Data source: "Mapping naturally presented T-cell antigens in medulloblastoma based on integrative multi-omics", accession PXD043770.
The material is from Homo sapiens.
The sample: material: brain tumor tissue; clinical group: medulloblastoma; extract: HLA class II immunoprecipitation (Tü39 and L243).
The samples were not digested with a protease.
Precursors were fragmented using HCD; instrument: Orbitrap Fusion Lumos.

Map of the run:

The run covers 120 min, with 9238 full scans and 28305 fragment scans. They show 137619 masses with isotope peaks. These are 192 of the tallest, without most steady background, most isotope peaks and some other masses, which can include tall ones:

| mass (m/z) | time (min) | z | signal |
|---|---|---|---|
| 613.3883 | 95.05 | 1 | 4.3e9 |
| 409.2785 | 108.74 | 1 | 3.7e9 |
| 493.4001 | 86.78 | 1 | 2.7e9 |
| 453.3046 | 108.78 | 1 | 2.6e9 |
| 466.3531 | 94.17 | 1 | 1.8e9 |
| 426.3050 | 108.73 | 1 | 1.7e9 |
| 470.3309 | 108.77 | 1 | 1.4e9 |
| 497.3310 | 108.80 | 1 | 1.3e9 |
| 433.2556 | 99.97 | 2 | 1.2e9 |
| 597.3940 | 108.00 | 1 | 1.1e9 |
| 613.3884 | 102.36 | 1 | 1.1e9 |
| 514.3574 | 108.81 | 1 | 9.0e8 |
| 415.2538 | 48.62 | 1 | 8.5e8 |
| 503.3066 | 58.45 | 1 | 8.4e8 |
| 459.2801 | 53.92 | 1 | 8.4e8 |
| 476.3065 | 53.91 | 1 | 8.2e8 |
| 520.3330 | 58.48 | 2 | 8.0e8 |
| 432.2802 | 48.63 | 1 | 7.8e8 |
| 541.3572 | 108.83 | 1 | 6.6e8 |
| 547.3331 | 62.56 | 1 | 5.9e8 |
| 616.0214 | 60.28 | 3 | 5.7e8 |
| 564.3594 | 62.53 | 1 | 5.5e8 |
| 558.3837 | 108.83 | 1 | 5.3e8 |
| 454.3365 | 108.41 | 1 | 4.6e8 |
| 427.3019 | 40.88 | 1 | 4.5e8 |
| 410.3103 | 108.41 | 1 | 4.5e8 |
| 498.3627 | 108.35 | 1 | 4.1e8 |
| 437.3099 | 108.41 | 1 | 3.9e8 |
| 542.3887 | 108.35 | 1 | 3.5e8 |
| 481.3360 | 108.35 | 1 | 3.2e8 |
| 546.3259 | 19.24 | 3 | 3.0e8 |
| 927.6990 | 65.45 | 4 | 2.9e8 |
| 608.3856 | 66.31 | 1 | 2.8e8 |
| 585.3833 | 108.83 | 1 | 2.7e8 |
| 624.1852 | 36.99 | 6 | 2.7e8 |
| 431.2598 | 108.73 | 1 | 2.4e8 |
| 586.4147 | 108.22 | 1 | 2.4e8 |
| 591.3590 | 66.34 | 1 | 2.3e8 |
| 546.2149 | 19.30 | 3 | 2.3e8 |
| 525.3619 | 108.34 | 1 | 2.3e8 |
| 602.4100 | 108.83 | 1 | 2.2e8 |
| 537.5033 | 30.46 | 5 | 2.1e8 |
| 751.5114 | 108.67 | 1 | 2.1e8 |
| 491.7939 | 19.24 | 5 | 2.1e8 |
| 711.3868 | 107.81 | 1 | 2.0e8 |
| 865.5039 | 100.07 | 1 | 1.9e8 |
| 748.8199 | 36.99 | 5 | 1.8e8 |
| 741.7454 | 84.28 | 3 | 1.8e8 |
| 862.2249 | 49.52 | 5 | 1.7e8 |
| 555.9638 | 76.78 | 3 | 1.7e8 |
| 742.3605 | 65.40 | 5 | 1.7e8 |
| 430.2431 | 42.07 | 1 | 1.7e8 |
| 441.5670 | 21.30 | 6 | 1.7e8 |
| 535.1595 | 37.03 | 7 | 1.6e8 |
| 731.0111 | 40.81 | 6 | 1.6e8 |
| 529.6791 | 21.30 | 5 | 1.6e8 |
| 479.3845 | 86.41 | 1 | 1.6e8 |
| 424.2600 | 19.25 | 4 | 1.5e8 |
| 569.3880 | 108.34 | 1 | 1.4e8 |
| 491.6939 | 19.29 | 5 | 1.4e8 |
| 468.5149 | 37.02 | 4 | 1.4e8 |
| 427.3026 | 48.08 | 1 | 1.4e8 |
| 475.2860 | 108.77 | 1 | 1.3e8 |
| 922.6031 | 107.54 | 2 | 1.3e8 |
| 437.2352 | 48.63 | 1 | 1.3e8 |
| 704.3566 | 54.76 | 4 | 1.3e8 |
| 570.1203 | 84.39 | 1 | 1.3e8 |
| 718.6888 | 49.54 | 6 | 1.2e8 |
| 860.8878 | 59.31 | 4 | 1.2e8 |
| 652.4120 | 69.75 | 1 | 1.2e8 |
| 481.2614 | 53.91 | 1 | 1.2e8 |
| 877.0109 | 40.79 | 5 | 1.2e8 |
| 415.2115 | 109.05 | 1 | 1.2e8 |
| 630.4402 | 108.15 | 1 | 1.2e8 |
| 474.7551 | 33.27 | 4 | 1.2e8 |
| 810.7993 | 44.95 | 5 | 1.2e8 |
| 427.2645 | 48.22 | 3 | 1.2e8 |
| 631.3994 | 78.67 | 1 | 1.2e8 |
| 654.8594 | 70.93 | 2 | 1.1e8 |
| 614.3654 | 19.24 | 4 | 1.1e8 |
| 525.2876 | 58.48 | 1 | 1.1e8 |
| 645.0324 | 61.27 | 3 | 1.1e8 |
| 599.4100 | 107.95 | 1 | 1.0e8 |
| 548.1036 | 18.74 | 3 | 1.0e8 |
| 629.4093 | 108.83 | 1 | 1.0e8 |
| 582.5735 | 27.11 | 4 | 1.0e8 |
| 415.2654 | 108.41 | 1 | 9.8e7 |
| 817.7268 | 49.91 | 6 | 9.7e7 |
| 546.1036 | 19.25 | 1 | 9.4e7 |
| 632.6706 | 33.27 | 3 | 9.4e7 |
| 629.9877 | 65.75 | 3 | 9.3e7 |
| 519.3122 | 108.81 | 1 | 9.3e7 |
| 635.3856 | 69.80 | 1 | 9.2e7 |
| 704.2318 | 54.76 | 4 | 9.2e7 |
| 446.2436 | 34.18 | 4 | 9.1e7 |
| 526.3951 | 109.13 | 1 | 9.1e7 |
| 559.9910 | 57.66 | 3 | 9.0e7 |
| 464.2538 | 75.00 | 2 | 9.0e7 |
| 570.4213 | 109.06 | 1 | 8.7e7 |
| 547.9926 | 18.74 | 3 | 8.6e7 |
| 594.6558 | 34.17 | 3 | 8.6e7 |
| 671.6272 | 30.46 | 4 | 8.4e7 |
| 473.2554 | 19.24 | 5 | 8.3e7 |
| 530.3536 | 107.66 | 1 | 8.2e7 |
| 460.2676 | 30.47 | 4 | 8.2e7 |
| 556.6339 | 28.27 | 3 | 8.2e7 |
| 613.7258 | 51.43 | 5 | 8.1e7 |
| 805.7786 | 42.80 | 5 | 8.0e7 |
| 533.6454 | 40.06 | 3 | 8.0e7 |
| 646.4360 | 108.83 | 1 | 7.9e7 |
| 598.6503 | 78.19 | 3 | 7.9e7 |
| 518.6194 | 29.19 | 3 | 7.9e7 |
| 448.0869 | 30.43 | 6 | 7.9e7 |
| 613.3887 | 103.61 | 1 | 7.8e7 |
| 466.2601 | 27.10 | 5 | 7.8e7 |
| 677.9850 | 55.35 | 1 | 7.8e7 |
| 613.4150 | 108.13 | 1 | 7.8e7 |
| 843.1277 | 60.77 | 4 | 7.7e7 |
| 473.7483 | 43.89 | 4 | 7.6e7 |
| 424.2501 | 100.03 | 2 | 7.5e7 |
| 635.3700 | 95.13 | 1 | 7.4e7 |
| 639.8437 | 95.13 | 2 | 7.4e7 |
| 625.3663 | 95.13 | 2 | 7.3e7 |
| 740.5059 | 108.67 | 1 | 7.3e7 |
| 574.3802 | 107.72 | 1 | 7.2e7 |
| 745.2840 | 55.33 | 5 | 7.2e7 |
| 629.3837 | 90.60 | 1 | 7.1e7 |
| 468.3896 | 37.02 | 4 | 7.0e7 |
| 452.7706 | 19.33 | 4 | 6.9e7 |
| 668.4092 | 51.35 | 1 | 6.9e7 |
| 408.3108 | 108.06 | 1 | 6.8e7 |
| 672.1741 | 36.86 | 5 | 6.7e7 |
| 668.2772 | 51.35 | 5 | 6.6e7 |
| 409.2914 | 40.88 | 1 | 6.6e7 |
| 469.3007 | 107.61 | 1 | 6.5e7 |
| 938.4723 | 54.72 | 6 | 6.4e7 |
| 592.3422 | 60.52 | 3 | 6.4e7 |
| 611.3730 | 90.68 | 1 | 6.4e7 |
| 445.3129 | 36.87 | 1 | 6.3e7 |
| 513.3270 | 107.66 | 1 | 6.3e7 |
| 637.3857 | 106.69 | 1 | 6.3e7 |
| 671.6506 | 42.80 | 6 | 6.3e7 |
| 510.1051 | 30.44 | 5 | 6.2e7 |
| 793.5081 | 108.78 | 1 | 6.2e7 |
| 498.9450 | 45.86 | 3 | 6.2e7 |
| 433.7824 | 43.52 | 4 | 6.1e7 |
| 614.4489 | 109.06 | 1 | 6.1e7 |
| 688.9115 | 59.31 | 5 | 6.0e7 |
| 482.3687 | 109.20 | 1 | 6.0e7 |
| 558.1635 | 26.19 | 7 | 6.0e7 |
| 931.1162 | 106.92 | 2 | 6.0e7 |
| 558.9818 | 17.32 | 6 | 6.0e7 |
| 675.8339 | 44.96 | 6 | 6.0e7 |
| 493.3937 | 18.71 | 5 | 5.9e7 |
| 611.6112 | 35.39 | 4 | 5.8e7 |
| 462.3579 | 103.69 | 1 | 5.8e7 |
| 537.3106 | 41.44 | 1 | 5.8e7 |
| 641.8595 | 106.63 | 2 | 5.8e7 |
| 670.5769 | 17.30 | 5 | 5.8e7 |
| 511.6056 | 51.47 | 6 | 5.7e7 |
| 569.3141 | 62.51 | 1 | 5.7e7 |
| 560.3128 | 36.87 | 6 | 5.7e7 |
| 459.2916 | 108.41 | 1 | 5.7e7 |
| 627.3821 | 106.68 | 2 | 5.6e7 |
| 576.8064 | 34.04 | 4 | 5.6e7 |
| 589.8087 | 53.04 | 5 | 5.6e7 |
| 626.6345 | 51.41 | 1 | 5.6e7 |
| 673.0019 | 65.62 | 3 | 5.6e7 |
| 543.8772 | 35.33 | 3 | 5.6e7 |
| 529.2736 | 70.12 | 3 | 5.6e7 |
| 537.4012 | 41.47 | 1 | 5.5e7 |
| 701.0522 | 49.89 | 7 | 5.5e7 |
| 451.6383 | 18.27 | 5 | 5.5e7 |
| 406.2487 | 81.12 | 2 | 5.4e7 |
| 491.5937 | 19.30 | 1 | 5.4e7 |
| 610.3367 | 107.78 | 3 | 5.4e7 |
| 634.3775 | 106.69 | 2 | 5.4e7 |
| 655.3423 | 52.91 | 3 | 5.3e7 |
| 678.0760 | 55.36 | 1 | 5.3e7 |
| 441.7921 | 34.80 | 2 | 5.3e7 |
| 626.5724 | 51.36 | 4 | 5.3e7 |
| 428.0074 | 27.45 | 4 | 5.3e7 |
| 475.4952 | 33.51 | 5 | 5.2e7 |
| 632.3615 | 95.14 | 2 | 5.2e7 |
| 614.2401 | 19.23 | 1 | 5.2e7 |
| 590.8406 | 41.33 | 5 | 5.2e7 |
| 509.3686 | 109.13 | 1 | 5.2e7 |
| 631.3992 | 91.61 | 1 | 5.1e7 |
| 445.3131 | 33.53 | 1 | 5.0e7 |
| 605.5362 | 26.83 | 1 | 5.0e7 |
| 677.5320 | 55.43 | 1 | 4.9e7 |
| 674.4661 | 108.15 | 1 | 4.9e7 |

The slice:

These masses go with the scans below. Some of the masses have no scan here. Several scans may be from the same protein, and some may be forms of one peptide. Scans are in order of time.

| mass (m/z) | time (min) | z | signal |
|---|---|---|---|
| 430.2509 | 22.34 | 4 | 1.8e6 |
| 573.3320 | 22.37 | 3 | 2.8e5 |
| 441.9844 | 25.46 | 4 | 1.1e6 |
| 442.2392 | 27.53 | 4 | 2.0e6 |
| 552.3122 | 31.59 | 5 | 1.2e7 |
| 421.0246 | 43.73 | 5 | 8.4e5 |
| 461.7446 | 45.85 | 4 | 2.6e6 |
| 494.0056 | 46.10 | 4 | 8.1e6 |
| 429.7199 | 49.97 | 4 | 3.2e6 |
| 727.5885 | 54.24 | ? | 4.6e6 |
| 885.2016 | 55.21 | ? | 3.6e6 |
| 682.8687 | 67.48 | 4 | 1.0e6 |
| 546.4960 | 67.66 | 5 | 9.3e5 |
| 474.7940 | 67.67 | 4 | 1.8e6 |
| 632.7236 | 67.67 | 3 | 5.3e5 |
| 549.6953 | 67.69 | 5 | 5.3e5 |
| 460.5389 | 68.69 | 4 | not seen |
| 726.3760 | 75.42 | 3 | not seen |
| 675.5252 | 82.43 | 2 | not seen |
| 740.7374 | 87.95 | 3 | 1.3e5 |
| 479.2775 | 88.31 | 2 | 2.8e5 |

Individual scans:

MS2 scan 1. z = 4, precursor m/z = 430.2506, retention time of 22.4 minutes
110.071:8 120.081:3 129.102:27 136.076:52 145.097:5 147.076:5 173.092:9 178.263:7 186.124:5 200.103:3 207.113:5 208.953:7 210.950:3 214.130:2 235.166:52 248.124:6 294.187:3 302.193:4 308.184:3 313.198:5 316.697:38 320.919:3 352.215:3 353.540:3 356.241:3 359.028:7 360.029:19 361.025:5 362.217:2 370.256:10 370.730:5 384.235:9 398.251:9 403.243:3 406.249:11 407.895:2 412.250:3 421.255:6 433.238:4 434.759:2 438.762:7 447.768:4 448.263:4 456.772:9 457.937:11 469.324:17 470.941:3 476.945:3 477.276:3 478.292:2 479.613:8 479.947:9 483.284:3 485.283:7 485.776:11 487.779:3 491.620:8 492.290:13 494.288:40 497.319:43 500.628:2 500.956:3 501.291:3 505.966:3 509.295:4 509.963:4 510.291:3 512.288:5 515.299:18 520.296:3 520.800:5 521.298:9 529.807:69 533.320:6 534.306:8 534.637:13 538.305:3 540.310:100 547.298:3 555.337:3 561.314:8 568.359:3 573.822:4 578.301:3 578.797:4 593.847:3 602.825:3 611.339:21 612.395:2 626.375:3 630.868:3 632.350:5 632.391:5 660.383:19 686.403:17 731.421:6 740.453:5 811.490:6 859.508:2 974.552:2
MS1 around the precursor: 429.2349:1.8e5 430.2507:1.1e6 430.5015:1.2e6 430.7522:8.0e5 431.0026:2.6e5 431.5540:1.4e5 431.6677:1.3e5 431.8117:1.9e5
Assignment: VGRALYAQARAKGKTAG
Confidence: secure, 99%
Fragment matches: y2 = 147.08 | y3 = 248.12 | y5 = 433.24 | y9 = 859.51 | y10++ = 494.29 | y11++ = 529.81 | y11+++ = 353.54 | y12++ = 611.34 | y12+++ = 407.90 | y15+++ = 521.30 | y16+++ = 540.31 | b3 = 313.20 | b4 = 384.24 | b5 = 497.32 | b6 = 660.38 | b7 = 731.42 | b13+++ = 448.26 | y9-H2O++ = 421.26 | y10-H2O++ = 485.28 | y10-NH3++ = 485.78 | y11-H2O++ = 520.80 | y12-NH3++ = 602.83 | a2 = 129.10 | a4 = 356.24 | a5 = 469.32 | a6 = 632.39 | internal-TA-CO = 145.10 | internal-TA = 173.09 | internal-KG = 186.12 | internal-AQ = 200.10 | internal-GR = 214.13 | internal-GRAL = 398.25 | Y immonium = 136.08

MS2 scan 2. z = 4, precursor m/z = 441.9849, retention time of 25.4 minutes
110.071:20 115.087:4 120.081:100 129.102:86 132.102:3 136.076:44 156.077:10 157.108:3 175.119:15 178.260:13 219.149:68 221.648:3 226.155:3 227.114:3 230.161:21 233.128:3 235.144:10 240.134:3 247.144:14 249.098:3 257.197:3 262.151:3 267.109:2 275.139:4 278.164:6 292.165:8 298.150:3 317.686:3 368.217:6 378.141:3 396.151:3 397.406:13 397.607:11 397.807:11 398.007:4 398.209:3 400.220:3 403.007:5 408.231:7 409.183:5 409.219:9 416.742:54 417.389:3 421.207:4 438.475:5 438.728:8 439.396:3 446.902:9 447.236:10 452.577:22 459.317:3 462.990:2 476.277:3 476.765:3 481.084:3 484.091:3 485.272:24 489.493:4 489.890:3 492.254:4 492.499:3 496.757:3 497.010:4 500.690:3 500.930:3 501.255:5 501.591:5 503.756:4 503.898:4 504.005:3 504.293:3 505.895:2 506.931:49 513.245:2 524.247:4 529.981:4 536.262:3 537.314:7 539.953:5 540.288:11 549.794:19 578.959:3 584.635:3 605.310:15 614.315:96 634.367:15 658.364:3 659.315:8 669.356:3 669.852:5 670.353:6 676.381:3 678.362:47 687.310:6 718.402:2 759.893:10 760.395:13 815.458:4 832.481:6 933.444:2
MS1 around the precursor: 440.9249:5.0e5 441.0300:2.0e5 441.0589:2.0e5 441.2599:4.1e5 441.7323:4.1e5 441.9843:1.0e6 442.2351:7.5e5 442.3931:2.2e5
Assignment: FVYKEEHPFEKRR
Confidence: secure, 99%
Fragment matches: y1 = 175.12 | y3 = 459.32 | y3++ = 230.16 | y5++ = 368.22 | y6 = 832.48 | y6++ = 416.74 | y6+++ = 278.16 | y7++ = 485.27 | y8++ = 549.79 | y9++ = 614.32 | y10++ = 678.36 | y10+++ = 452.58 | y11++ = 759.89 | y11+++ = 506.93 | y12+++ = 539.95 | b2 = 247.14 | b7 = 933.44 | y1-H2O = 157.11 | y3-NH3++ = 221.65 | y5-NH3 = 718.40 | y6-NH3 = 815.46 | y6-NH3++ = 408.23 | y9-H2O++ = 605.31 | y10-H2O++ = 669.36 | y10-NH3++ = 669.85 | a2 = 219.15 | internal-EH-H2O = 249.10 | internal-EH = 267.11 | internal-YK = 292.17 | internal-EEH-H2O = 378.14 | internal-EEH = 396.15 | internal-YKE = 421.21 | internal-KEEH = 524.25 | internal-PFEKR = 658.36 | H immonium = 110.07 | F immonium = 120.08 | Y immonium = 136.08 | y10-NH3++ M+1 = 670.35 | y11++ M+1 = 760.40

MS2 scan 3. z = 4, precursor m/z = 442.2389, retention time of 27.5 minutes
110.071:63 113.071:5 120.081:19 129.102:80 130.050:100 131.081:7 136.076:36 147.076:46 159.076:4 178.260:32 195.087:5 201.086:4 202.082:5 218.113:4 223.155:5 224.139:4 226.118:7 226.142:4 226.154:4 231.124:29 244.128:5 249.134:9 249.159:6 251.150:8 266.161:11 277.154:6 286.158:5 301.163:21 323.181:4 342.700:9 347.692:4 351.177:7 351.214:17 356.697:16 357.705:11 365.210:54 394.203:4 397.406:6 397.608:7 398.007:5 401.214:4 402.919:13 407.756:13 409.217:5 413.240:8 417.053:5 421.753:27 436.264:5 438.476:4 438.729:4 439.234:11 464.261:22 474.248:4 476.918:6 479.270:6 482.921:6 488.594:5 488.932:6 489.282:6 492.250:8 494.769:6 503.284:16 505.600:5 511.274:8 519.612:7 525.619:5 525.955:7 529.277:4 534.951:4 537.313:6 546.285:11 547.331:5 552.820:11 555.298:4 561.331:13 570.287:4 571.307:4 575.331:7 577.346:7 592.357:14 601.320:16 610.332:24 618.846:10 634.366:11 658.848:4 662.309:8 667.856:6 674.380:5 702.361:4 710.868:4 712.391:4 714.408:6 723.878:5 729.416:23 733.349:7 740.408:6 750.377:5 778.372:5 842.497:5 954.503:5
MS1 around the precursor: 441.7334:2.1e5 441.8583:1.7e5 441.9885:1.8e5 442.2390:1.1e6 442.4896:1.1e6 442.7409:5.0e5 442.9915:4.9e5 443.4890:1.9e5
Assignment: KHGGVIHIYVDKNSAQ
Confidence: secure, 99%
Fragment matches: y1 = 147.08 | y2 = 218.11 | y6 = 662.31 | b2 = 266.16 | b3 = 323.18 | b5 = 479.27 | b6 = 592.36 | b7 = 729.42 | b7++ = 365.21 | b8 = 842.50 | b8++ = 421.75 | b9++ = 503.28 | b10++ = 552.82 | b11++ = 610.33 | b12++ = 674.38 | y1-NH3 = 130.05 | y2-NH3 = 201.09 | y5-H2O = 529.28 | b2-NH3 = 249.13 | b6-NH3 = 575.33 | b7-NH3 = 712.39 | b7-NH3++ = 356.70 | b8-NH3++ = 413.24 | b9-NH3++ = 494.77 | internal-SA-CO = 131.08 | internal-SA = 159.08 | internal-HG = 195.09 | internal-NS = 202.08 | internal-IH-CO = 223.16 | internal-DK = 244.13 | internal-IY-CO = 249.16 | internal-IH = 251.15 | internal-IY = 277.15 | internal-HGGV = 351.18 | internal-KNSA = 401.21 | H immonium = 110.07 | Y immonium = 136.08

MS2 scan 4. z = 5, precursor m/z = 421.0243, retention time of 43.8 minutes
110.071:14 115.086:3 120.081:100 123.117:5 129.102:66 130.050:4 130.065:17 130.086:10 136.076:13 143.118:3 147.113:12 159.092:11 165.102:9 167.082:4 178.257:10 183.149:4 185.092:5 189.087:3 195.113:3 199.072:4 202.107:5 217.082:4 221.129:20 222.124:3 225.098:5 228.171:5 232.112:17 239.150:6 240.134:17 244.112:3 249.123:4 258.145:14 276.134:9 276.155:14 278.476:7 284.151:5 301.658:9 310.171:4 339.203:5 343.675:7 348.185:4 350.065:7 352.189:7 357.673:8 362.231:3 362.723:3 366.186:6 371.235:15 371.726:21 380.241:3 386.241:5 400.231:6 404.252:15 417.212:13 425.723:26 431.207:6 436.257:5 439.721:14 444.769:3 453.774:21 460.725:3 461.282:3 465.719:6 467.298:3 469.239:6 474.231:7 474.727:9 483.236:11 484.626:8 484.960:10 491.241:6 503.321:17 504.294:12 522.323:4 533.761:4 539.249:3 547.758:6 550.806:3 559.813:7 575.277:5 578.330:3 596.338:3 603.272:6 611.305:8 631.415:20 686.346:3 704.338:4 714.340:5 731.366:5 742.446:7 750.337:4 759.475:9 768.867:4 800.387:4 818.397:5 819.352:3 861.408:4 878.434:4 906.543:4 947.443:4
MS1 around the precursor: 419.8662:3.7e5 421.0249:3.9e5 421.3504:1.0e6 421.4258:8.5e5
Assignment: KMREWFSETFQKVKEK
Confidence: secure, 99%
Fragment matches: y1 = 147.11 | y2 = 276.16 | y3 = 404.25 | y4 = 503.32 | y5 = 631.42 | y6 = 759.48 | y6++ = 380.24 | y7 = 906.54 | y7++ = 453.77 | y8++ = 504.29 | b5 = 731.37 | b5++ = 366.19 | b6 = 878.43 | b6++ = 439.72 | b7++ = 483.24 | b8++ = 547.76 | y1-H2O = 129.10 | y1-NH3 = 130.09 | y2-H2O = 258.15 | y3-H2O = 386.24 | y6-NH3 = 742.45 | y6-H2O++ = 371.24 | y6-NH3++ = 371.73 | y7-H2O++ = 444.77 | y9-H2O++ = 559.81 | b5-NH3 = 714.34 | b5-NH3++ = 357.67 | b6-NH3 = 861.41 | b6-NH3++ = 431.21 | b7-H2O++ = 474.23 | b7-NH3++ = 474.73 | b8-NH3++ = 539.25 | internal-SE-CO = 189.09 | internal-SE-H2O = 199.07 | internal-SE = 217.08 | internal-TF-CO = 221.13 | internal-KV = 228.17 | internal-TF = 249.12 | internal-FQ = 276.13 | internal-MREW = 603.27 | F immonium = 120.08 | W immonium = 159.09

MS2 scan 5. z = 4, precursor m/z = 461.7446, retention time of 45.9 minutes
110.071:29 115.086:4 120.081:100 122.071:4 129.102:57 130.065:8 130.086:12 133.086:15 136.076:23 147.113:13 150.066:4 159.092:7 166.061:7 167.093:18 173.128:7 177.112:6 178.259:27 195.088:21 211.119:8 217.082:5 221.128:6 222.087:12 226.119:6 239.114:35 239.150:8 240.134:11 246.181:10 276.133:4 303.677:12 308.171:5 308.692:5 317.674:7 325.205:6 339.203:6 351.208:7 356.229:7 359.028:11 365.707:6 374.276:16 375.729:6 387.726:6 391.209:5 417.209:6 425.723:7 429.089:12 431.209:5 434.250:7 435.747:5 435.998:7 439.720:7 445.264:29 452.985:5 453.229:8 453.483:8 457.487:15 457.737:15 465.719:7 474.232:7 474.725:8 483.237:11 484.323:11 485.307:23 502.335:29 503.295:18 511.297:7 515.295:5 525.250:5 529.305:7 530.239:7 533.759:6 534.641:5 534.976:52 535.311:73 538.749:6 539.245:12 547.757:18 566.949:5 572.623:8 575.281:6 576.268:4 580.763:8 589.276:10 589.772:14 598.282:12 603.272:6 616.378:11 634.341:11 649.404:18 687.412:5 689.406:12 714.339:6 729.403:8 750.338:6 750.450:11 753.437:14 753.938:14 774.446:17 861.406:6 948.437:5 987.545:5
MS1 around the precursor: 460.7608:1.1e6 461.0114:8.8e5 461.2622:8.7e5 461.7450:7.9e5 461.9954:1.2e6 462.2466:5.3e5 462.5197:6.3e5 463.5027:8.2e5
Against scan 4, this peptide measures about 257.14 Da lighter. The peaks in common include that scan's b6++, b7++, b8++ and y1. Shifted by that mass, divided by the ion's charge: that scan's y4 to 246.18 (y2 here), y5 to 374.28 (y3 here), y6 to 502.34 (y4 here), y7 to 649.40 (y5 here), y7++ to 325.21 (y5++ here).
Assignment: KMREWFSETFQKVK
Confidence: secure, 99%
Fragment matches: y1 = 147.11 | y2 = 246.18 | y3 = 374.28 | y4 = 502.34 | y5 = 649.40 | y5++ = 325.21 | y6 = 750.45 | y6++ = 375.73 | y13+++ = 572.62 | b6++ = 439.72 | b7++ = 483.24 | b8++ = 547.76 | b9++ = 598.28 | y1-H2O = 129.10 | y1-NH3 = 130.09 | y4-H2O = 484.32 | y4-NH3 = 485.31 | b5-NH3 = 714.34 | b6-NH3 = 861.41 | b6-NH3++ = 431.21 | b7-NH3 = 948.44 | b7-H2O++ = 474.23 | b7-NH3++ = 474.73 | b8-H2O++ = 538.75 | b8-NH3++ = 539.25 | b9-H2O++ = 589.28 | b9-NH3++ = 589.77 | precursor-NH3++++ = 457.49 | internal-QKV = 356.23 | internal-MREW = 603.27 | F immonium = 120.08 | W immonium = 159.09 | precursor-NH3++++ M+1 = 457.74
Probably co-isolated: THPQFRSIVSALKREA [z=4] - b2 = 239.11 | y4 = 503.30 | y5 = 616.38 | y6 = 687.41 | y7 = 774.45

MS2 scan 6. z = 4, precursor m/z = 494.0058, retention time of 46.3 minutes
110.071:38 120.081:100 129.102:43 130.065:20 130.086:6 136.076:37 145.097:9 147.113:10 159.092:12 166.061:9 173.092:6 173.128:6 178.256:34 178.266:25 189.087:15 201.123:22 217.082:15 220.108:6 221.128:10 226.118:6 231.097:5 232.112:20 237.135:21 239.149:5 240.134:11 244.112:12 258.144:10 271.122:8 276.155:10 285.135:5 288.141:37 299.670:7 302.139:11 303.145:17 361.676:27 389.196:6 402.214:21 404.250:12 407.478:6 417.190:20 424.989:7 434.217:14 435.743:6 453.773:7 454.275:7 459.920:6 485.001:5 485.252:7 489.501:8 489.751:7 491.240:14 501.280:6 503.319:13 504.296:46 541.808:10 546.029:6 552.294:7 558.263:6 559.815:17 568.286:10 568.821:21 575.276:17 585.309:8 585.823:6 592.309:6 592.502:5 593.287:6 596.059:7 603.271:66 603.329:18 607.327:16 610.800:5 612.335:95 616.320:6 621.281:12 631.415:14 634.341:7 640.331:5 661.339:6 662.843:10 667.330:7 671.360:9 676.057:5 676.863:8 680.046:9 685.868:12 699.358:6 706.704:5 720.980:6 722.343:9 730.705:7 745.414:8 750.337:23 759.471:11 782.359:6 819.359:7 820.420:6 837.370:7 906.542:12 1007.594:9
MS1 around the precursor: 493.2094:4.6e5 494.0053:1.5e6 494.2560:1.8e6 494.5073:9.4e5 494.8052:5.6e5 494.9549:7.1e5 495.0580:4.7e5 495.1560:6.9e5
Against scan 4, this peptide measures about 128.09 Da lighter. Shared peaks include scan 4's y2, y3, y4, y5, y6, y7, y7++ and y8++. Moved by the same mass, divided by the ion's charge: that scan's b5 to 603.27 (b4 here), b5++ to 302.14 (b4++ here), b6 to 750.34 (b5 here).
Assignment: MREWFSETFQKVKEK
Confidence: secure, 99%
Fragment matches: y1 = 147.11 | y2 = 276.16 | y3 = 404.25 | y4 = 503.32 | y5 = 631.42 | y6 = 759.47 | y7 = 906.54 | y7++ = 453.77 | y8 = 1007.59 | y8++ = 504.30 | y9++ = 568.82 | y10++ = 612.34 | y11++ = 685.87 | b3 = 417.19 | b4 = 603.27 | b4++ = 302.14 | b5 = 750.34 | b6 = 837.37 | y1-H2O = 129.10 | y1-NH3 = 130.09 | y2-H2O = 258.14 | y9-H2O++ = 559.82 | y10-H2O++ = 603.33 | y11-H2O++ = 676.86 | b2-NH3 = 271.12 | b6-H2O = 819.36 | a3 = 389.20 | a4 = 575.28 | a5 = 722.34 | precursor-H2O++++ = 489.50 | precursor-NH3++++ = 489.75 | internal-SE-CO = 189.09 | internal-SE = 217.08 | internal-ET = 231.10 | F immonium = 120.08 | W immonium = 159.09 | y7++ M+1 = 454.28

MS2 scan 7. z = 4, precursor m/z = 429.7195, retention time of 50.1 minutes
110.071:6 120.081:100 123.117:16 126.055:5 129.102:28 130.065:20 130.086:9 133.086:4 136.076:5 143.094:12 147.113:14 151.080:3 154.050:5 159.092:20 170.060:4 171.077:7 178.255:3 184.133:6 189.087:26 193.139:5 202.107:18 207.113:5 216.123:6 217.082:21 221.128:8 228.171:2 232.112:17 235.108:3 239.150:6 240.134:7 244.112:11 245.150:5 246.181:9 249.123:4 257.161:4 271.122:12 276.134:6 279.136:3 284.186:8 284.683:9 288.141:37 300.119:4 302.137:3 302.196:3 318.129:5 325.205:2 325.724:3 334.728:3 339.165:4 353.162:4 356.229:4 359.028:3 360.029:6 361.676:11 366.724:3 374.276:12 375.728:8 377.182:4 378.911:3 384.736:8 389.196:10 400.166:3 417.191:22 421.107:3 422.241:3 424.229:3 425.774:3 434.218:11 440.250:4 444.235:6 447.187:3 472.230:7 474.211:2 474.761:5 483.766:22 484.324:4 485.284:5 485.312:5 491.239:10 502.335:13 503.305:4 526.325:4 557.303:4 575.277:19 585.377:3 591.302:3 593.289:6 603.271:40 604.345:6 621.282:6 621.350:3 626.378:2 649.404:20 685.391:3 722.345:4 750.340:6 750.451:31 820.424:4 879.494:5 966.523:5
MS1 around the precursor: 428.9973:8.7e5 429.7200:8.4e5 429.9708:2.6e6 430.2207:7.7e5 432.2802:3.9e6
Against scan 5, this peptide measures about 128.10 Da lighter. Recurring here: that scan's y1, y2, y3, y4, y5, y5++, y6 and y6++.
Assignment: MREWFSETFQKVK
Confidence: secure, 99%
Fragment matches: y1 = 147.11 | y2 = 246.18 | y3 = 374.28 | y4 = 502.34 | y5 = 649.40 | y5++ = 325.21 | y6 = 750.45 | y6++ = 375.73 | y7 = 879.49 | y7++ = 440.25 | y8 = 966.52 | y8++ = 483.77 | y9++ = 557.30 | b3 = 417.19 | b4 = 603.27 | b4++ = 302.14 | b5 = 750.34 | y1-H2O = 129.10 | y1-NH3 = 130.09 | y2-H2O = 228.17 | y4-H2O = 484.32 | y4-NH3 = 485.31 | y6-H2O++ = 366.72 | y8-H2O++ = 474.76 | b2-NH3 = 271.12 | b3-NH3 = 400.17 | a3 = 389.20 | a4 = 575.28 | a5 = 722.35 | internal-SE-CO = 189.09 | internal-FS-CO = 207.11 | internal-SE = 217.08 | internal-TF-CO = 221.13 | internal-FS = 235.11 | internal-TF = 249.12 | internal-QK = 257.16 | internal-FQ = 276.13 | internal-SET-H2O = 300.12 | internal-SET = 318.13 | internal-QKV = 356.23 | internal-TFQ = 377.18 | internal-REW = 472.23 | F immonium = 120.08 | W immonium = 159.09

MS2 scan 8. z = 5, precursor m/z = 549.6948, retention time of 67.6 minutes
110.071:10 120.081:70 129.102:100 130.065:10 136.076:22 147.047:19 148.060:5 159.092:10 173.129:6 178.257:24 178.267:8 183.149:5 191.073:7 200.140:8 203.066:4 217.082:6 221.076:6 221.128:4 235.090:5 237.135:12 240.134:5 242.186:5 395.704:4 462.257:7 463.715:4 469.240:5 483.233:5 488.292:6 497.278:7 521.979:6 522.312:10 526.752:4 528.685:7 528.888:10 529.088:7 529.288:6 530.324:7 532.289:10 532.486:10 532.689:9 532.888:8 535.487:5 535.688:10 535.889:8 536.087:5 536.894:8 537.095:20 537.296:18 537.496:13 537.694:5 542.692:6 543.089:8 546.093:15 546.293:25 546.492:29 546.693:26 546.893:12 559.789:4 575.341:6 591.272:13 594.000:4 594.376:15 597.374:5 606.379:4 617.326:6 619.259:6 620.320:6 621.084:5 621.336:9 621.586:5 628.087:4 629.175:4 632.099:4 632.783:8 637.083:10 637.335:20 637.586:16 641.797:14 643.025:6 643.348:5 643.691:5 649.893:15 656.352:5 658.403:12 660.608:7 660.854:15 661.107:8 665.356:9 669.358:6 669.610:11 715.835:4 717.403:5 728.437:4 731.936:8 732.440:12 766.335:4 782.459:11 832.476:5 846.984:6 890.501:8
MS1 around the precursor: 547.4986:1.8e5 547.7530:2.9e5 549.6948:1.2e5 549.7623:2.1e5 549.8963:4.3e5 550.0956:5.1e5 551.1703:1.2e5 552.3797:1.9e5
Assignment: AKM(ox)REWFSETFQKVKEKLKIDS
Confidence: probable, 95%
Fragment matches: y2 = 221.08 | y4 = 462.26 | y5 = 575.34 | y7 = 832.48 | y9++ = 530.32 | y10++ = 594.38 | y11++ = 658.40 | y12++ = 731.94 | y12+++ = 488.29 | y13++ = 782.46 | y13+++ = 521.98 | y14++ = 846.98 | y15++ = 890.50 | y15+++ = 594.00 | y16+++ = 643.03 | y21^5 = 535.49 | b2 = 200.14 | b7++ = 483.23 | b8++ = 526.75 | b9++ = 591.27 | b10++ = 641.80 | y2-H2O = 203.07 | y11-NH3++ = 649.89 | precursor-CH4SO^5 = 536.89 | precursor-H2O^5 = 546.09 | precursor-NH3^5 = 546.29 | F immonium = 120.08 | W immonium = 159.09 | y13+++ M+1 = 522.31 | y21^5 M+1 = 535.69 | y21^5 M+2 = 535.89 | y21^5 M+3 = 536.09 | precursor-CH4SO^5 M+1 = 537.10 | precursor-CH4SO^5 M+2 = 537.30 | precursor-CH4SO^5 M+3 = 537.50 | precursor-NH3^5 M+1 = 546.49 | precursor-NH3^5 M+2 = 546.69 | precursor-NH3^5 M+3 = 546.89 | y12++ M+1 = 732.44

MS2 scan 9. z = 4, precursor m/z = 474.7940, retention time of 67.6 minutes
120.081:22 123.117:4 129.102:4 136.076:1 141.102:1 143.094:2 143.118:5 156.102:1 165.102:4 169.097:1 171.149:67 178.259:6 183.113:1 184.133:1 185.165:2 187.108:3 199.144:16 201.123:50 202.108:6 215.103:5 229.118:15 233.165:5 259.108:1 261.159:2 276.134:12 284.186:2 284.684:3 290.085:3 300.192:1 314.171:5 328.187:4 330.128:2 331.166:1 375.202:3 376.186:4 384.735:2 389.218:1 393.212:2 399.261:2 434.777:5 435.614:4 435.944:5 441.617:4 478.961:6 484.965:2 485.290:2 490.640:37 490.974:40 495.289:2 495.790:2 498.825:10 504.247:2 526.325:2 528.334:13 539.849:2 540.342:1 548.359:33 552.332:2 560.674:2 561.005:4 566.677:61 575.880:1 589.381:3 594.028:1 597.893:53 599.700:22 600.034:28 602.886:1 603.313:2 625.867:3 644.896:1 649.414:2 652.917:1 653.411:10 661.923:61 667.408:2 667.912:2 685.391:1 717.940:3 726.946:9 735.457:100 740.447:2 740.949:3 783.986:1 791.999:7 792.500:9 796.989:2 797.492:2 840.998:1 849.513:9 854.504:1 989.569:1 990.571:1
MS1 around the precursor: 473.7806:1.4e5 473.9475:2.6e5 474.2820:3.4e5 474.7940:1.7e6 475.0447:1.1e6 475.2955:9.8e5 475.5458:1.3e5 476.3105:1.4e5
Assignment: VVDIFQVVKALRKARPG
Confidence: secure, 99%
Fragment matches: y3++ = 165.10 | y7++ = 399.26 | y8++ = 434.78 | y9++ = 498.83 | y10++ = 548.36 | y11++ = 597.89 | y12++ = 661.92 | y12+++ = 441.62 | y13++ = 735.46 | y13+++ = 490.64 | y14++ = 792.00 | y15++ = 849.51 | y15+++ = 566.68 | y16+++ = 599.70 | b2 = 199.14 | b3 = 314.17 | y10-NH3++ = 539.85 | y11-NH3++ = 589.38 | y12-NH3++ = 653.41 | y13-NH3++ = 726.95 | y15-NH3++ = 841.00 | a2 = 171.15 | internal-VD-CO = 187.11 | internal-DI-CO = 201.12 | internal-VD = 215.10 | internal-DI = 229.12 | internal-IF-CO = 233.17 | internal-IF = 261.16 | internal-FQ = 276.13 | internal-VDI = 328.19 | internal-FQV = 375.20 | internal-DIF = 376.19 | internal-IFQ = 389.22 | internal-DIFQ = 504.25 | F immonium = 120.08 | y13+++ M+1 = 490.97 | y16+++ M+1 = 600.03 | y14++ M+1 = 792.50

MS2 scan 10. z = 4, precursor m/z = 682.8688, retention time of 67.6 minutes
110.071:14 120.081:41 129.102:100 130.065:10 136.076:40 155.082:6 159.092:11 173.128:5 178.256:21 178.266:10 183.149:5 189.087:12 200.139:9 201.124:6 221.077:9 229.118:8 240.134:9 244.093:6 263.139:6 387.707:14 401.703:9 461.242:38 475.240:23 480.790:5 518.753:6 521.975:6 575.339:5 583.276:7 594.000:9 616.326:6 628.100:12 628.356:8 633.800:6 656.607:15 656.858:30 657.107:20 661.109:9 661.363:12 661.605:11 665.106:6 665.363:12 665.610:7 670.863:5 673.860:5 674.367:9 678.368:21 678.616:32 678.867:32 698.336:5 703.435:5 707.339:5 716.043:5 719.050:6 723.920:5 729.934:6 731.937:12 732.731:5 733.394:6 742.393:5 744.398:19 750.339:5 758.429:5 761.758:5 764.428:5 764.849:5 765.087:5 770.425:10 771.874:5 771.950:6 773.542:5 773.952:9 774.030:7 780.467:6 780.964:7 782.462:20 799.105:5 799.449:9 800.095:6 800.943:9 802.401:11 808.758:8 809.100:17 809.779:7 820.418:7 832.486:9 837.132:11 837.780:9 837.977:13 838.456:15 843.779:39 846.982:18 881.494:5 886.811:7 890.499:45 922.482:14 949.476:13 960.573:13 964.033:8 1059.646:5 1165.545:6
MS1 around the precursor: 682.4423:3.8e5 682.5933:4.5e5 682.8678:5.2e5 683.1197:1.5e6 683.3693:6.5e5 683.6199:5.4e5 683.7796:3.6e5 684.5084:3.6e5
Against scan 8, this peptide measures about 15.99 Da lighter. Shared peaks include that scan's y5, y7, y12++, y13++, y13+++, y14++, y15++ and y15+++. Shifted by that mass, divided by the ion's charge: that scan's b7++ to 475.24, b8++ to 518.75, b9++ to 583.28, b10++ to 633.80.
Assignment: AKMREWFSETFQKVKEKLKIDS
Confidence: secure, 99%
Fragment matches: y2 = 221.08 | y5 = 575.34 | y6 = 703.44 | y7 = 832.49 | y8 = 960.57 | y8++ = 480.79 | y9 = 1059.65 | y12++ = 731.94 | y13++ = 782.46 | y13+++ = 521.98 | y14++ = 846.98 | y15++ = 890.50 | y15+++ = 594.00 | y16++ = 964.03 | y19+++ = 800.10 | y20+++ = 843.78 | y21++++ = 665.11 | b2 = 200.14 | b5 = 616.33 | b6 = 802.40 | b6++ = 401.70 | b7 = 949.48 | b7++ = 475.24 | b8++ = 518.75 | b9 = 1165.55 | b9++ = 583.28 | b10++ = 633.80 | b11++ = 707.34 | b19+++ = 799.11 | y13-NH3++ = 773.95 | y14-H2O++ = 837.98 | y14-NH3++ = 838.46 | y15-H2O++ = 881.49 | b11-H2O++ = 698.34 | precursor-H2O++++ = 678.37 | precursor-NH3++++ = 678.62 | F immonium = 120.08 | W immonium = 159.09 | y21++++ M+1 = 665.36 | y21++++ M+2 = 665.61 | precursor-NH3++++ M+1 = 678.87

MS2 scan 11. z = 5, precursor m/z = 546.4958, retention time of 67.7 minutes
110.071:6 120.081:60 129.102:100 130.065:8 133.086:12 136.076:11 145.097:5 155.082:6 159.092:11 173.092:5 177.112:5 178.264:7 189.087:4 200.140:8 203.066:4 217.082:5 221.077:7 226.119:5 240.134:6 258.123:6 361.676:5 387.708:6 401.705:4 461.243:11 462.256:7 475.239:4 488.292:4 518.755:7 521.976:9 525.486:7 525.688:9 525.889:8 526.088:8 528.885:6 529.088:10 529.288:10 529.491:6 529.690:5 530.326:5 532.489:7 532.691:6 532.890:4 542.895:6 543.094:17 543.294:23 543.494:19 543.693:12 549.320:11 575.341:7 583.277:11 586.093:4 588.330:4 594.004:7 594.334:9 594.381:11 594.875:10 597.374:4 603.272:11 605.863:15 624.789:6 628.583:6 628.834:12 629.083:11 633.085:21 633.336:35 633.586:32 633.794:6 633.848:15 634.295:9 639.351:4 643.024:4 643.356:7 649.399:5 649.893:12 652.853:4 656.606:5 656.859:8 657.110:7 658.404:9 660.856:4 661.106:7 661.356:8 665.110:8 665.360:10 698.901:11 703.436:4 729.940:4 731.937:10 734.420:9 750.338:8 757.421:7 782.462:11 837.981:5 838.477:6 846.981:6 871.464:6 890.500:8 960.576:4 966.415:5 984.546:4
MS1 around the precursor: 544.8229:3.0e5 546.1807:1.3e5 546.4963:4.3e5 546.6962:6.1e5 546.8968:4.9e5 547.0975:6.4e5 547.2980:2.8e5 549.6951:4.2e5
Same neutral mass as scan 10, in a different charge state and at about the same time. The peaks in common include that scan's y6, y8, y12++, y13++, y13+++, y14++, y15++ and y15+++.
Assignment: AKMREWFSETFQKVKEKLKIDS
Confidence: secure, 99%
Fragment matches: y2 = 221.08 | y4 = 462.26 | y5 = 575.34 | y6 = 703.44 | y8 = 960.58 | y9++ = 530.33 | y11++ = 658.40 | y12++ = 731.94 | y12+++ = 488.29 | y13++ = 782.46 | y13+++ = 521.98 | y14++ = 846.98 | y15++ = 890.50 | y15+++ = 594.00 | y16+++ = 643.02 | b2 = 200.14 | b6++ = 401.71 | b7++ = 475.24 | b8++ = 518.76 | b9++ = 583.28 | y2-H2O = 203.07 | y11-H2O++ = 649.40 | y11-NH3++ = 649.89 | y14-H2O++ = 837.98 | precursor-H2O^5 = 542.90 | precursor-NH3^5 = 543.09 | internal-MREW = 603.27 | F immonium = 120.08 | W immonium = 159.09 | precursor-NH3^5 M+1 = 543.29 | precursor-NH3^5 M+2 = 543.49 | precursor-NH3^5 M+3 = 543.69 | y15+++ M+1 = 594.33 | y16+++ M+1 = 643.36 | y14-H2O++ M+1 = 838.48

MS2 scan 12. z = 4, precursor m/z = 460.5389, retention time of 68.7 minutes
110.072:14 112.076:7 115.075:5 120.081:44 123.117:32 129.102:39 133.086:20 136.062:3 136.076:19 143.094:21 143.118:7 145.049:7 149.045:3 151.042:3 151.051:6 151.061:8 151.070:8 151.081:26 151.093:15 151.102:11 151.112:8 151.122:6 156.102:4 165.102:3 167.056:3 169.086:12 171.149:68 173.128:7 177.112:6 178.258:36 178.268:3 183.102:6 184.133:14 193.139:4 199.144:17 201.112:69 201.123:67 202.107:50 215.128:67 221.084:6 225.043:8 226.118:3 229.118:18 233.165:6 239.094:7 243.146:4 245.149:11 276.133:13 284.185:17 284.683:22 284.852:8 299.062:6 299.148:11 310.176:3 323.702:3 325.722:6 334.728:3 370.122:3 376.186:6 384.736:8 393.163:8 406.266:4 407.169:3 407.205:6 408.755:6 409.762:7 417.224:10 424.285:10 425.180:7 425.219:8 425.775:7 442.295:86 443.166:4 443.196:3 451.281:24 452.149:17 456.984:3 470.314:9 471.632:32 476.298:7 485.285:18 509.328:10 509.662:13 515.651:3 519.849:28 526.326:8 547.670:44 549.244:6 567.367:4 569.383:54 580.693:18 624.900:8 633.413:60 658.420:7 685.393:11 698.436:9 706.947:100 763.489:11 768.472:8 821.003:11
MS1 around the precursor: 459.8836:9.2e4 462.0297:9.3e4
Against scan 9, the neutral mass is about 57.02 Da lighter. Recurring here: that scan's b2. Shifted by that mass, divided by the ion's charge: that scan's y8++ to 406.27 (y7++ here), y9++ to 470.31 (y8++ here), y10++ to 519.85 (y9++ here), y11++ to 569.38 (y10++ here), y12++ to 633.41 (y11++ here).
Assignment: VVDIFQVVKALRKARP
Confidence: secure, 99%
Fragment matches: y7++ = 406.27 | y8++ = 470.31 | y9++ = 519.85 | y10++ = 569.38 | y11++ = 633.41 | y12++ = 706.95 | y12+++ = 471.63 | y13++ = 763.49 | y13+++ = 509.33 | y14++ = 821.00 | y14+++ = 547.67 | y15+++ = 580.69 | b2 = 199.14 | y11-NH3++ = 624.90 | y12-NH3++ = 698.44 | a2 = 171.15 | internal-DIF = 376.19 | F immonium = 120.08 | y13+++ M+1 = 509.66

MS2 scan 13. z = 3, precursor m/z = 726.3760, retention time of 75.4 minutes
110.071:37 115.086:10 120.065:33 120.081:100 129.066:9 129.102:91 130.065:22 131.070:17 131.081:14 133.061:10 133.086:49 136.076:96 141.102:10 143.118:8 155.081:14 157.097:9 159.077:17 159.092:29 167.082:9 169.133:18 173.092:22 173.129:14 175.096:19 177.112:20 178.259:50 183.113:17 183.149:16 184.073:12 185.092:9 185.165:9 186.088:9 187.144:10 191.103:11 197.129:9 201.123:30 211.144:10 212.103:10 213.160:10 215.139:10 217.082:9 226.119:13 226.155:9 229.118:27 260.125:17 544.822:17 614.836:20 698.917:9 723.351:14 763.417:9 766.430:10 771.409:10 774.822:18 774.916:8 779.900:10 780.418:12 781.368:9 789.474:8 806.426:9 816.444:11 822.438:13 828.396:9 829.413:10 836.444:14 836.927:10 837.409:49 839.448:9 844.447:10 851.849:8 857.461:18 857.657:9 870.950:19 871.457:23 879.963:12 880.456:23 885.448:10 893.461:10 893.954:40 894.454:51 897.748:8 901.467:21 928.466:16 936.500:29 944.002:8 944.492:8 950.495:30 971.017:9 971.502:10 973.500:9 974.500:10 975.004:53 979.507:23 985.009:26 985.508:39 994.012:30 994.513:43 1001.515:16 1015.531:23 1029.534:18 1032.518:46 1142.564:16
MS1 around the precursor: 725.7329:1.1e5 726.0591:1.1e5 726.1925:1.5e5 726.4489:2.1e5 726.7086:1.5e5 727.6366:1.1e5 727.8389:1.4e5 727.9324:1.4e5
Assignment: IDFNQNIRTWRNDLISAT
Confidence: secure, 99%
Fragment matches: y1 = 120.07 | y2 = 191.10 | y13++ = 780.42 | y14++ = 844.45 | y15++ = 901.47 | y16++ = 975.00 | y17++ = 1032.52 | b2 = 229.12 | b8 = 1001.52 | b12++ = 779.90 | b13++ = 837.41 | b14++ = 893.95 | b15++ = 950.50 | b16++ = 994.01 | b17++ = 1029.53 | y2-H2O = 173.09 | y3-H2O = 260.13 | y8-H2O = 871.46 | y13-H2O++ = 771.41 | b7-NH3 = 828.40 | b14-NH3++ = 885.45 | b16-H2O++ = 985.01 | a2 = 201.12 | F immonium = 120.08 | W immonium = 159.09 | b14++ M+1 = 894.45 | b16-H2O++ M+1 = 985.51 | b16++ M+1 = 994.51

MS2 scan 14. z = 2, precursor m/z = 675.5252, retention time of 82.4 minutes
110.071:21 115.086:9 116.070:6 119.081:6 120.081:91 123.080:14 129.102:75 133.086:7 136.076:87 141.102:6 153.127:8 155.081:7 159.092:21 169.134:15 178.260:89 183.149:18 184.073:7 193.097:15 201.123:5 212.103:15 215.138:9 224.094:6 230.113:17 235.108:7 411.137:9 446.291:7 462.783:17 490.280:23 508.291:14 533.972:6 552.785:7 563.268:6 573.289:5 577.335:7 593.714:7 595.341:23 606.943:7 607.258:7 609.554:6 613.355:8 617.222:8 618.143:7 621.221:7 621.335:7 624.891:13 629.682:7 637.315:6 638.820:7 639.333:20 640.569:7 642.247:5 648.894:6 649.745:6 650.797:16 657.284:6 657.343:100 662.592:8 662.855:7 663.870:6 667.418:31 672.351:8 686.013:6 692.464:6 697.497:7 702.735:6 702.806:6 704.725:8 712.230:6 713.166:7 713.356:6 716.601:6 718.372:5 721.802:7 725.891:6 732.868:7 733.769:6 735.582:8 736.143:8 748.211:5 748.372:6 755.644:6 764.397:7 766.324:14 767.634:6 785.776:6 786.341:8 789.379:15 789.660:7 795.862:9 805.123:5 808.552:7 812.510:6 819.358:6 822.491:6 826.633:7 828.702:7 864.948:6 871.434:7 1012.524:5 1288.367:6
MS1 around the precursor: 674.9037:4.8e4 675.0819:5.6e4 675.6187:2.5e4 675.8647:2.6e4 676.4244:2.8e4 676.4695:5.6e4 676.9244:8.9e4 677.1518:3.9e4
Assignment: no peptide assigned

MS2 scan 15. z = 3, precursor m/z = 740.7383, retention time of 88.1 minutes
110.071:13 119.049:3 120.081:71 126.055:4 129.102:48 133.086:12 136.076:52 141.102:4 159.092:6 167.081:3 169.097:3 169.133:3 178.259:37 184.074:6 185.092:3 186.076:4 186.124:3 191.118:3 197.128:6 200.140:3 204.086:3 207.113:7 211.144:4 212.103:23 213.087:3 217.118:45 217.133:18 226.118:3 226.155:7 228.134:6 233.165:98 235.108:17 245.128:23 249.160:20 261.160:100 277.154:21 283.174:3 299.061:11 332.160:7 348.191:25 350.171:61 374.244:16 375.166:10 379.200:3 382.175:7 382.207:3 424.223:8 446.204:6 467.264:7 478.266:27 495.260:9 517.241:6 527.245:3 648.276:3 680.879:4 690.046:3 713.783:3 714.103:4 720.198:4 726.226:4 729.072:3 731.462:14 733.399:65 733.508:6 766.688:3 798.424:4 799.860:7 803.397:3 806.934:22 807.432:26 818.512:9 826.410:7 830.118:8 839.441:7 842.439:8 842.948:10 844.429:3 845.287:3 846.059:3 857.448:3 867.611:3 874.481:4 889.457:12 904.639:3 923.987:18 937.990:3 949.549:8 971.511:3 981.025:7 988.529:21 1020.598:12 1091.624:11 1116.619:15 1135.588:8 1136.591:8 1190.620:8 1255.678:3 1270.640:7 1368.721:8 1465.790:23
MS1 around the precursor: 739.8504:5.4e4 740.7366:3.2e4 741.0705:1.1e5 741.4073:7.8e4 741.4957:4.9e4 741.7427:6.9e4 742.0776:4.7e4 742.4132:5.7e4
Assignment: IFIYAFPNYAAMKLVKPFS
Confidence: secure, 99%
Fragment matches: y3 = 350.17 | y4 = 478.27 | y7 = 818.51 | y8 = 949.55 | y9 = 1020.60 | y10 = 1091.62 | y12 = 1368.72 | y13 = 1465.79 | y13++ = 733.40 | y14++ = 806.93 | y15++ = 842.44 | y16++ = 923.99 | b2 = 261.16 | b3 = 374.24 | y2-H2O = 235.11 | y3-H2O = 332.16 | y14-NH3++ = 798.42 | y17-H2O++ = 971.51 | a2 = 233.17 | internal-PN = 212.10 | internal-FP-CO = 217.13 | internal-KP = 226.16 | internal-FP = 245.13 | internal-IY-CO = 249.16 | internal-IY = 277.15 | internal-IYA = 348.19 | internal-PNY = 375.17 | internal-YAF = 382.18 | internal-FIY = 424.22 | internal-PNYA = 446.20 | internal-FIYA = 495.26 | internal-PNYAA = 517.24 | internal-PNYAAM = 648.28 | F immonium = 120.08 | Y immonium = 136.08 | y14++ M+1 = 807.43 | y15++ M+1 = 842.95

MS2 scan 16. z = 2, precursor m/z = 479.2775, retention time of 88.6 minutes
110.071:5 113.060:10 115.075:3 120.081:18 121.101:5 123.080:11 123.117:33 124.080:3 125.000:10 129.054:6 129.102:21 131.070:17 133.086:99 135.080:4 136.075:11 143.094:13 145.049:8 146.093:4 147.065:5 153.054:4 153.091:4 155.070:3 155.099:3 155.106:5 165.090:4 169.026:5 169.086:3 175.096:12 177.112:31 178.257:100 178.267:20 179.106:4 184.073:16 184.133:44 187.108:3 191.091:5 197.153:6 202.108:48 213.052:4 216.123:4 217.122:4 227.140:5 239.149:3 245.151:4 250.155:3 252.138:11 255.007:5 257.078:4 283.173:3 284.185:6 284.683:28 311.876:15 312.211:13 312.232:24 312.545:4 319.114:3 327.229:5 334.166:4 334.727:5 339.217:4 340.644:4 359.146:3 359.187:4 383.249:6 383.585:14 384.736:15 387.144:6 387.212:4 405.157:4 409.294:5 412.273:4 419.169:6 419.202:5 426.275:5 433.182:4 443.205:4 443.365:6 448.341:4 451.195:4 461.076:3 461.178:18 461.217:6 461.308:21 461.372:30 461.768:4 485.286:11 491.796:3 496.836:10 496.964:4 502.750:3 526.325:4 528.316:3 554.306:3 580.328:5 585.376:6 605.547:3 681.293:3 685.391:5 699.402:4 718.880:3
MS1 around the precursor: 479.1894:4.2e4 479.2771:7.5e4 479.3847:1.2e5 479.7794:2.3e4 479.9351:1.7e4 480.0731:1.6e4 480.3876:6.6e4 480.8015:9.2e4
Assignment: no peptide assigned

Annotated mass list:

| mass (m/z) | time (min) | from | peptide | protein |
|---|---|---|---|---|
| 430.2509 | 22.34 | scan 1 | VGRALYAQARAKGKTAG | ITIH2 |
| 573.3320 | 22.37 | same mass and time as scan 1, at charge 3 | VGRALYAQARAKGKTAG | ITIH2 |
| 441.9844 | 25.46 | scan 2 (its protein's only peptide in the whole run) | FVYKEEHPFEKRR | GABARAP (rests on one peptide) |
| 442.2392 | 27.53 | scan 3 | KHGGVIHIYVDKNSAQ | RBM39 |
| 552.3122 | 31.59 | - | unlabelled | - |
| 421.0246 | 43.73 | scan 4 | KMREWFSETFQKVKEK | APOC1 |
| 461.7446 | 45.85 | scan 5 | KMREWFSETFQKVK | APOC1 |
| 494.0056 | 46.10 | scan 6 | MREWFSETFQKVKEK | APOC1 |
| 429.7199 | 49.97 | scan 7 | MREWFSETFQKVK | APOC1 |
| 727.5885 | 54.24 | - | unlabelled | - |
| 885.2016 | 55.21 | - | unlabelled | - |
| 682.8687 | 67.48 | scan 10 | AKMREWFSETFQKVKEKLKIDS | APOC1 |
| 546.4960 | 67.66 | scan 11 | AKMREWFSETFQKVKEKLKIDS | APOC1 |
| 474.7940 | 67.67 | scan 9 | VVDIFQVVKALRKARPG | PTPRC |
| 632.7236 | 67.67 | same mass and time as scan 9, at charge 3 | VVDIFQVVKALRKARPG | PTPRC |
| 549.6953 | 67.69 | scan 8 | AKM(ox)REWFSETFQKVKEKLKIDS | APOC1 |
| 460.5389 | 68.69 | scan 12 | VVDIFQVVKALRKARP | PTPRC |
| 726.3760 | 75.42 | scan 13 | IDFNQNIRTWRNDLISAT | ITIH2 |
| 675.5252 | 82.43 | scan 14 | unlabelled | - |
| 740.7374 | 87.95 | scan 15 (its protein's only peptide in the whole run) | IFIYAFPNYAAMKLVKPFS | DYSF (rests on one peptide) |
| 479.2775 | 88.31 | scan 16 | unlabelled | - |

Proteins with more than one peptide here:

- Scans 1 and 13: 2 peptides of Inter-alpha-trypsin inhibitor heavy chain H2 (ITIH2, P19823). These scans cover residues 137-153 and 349-366 of its 946 residues.
- Scans 4, 5, 6, 7, 8, 10 and 11: 5 peptides of Apolipoprotein C-I (APOC1, P02654). These scans cover residues 62-83 of its 83 residues.
- Scans 9 and 12: 2 peptides of Receptor-type tyrosine-protein phosphatase C (PTPRC, P08575). These scans cover residues 1194-1210 of its 1306 residues.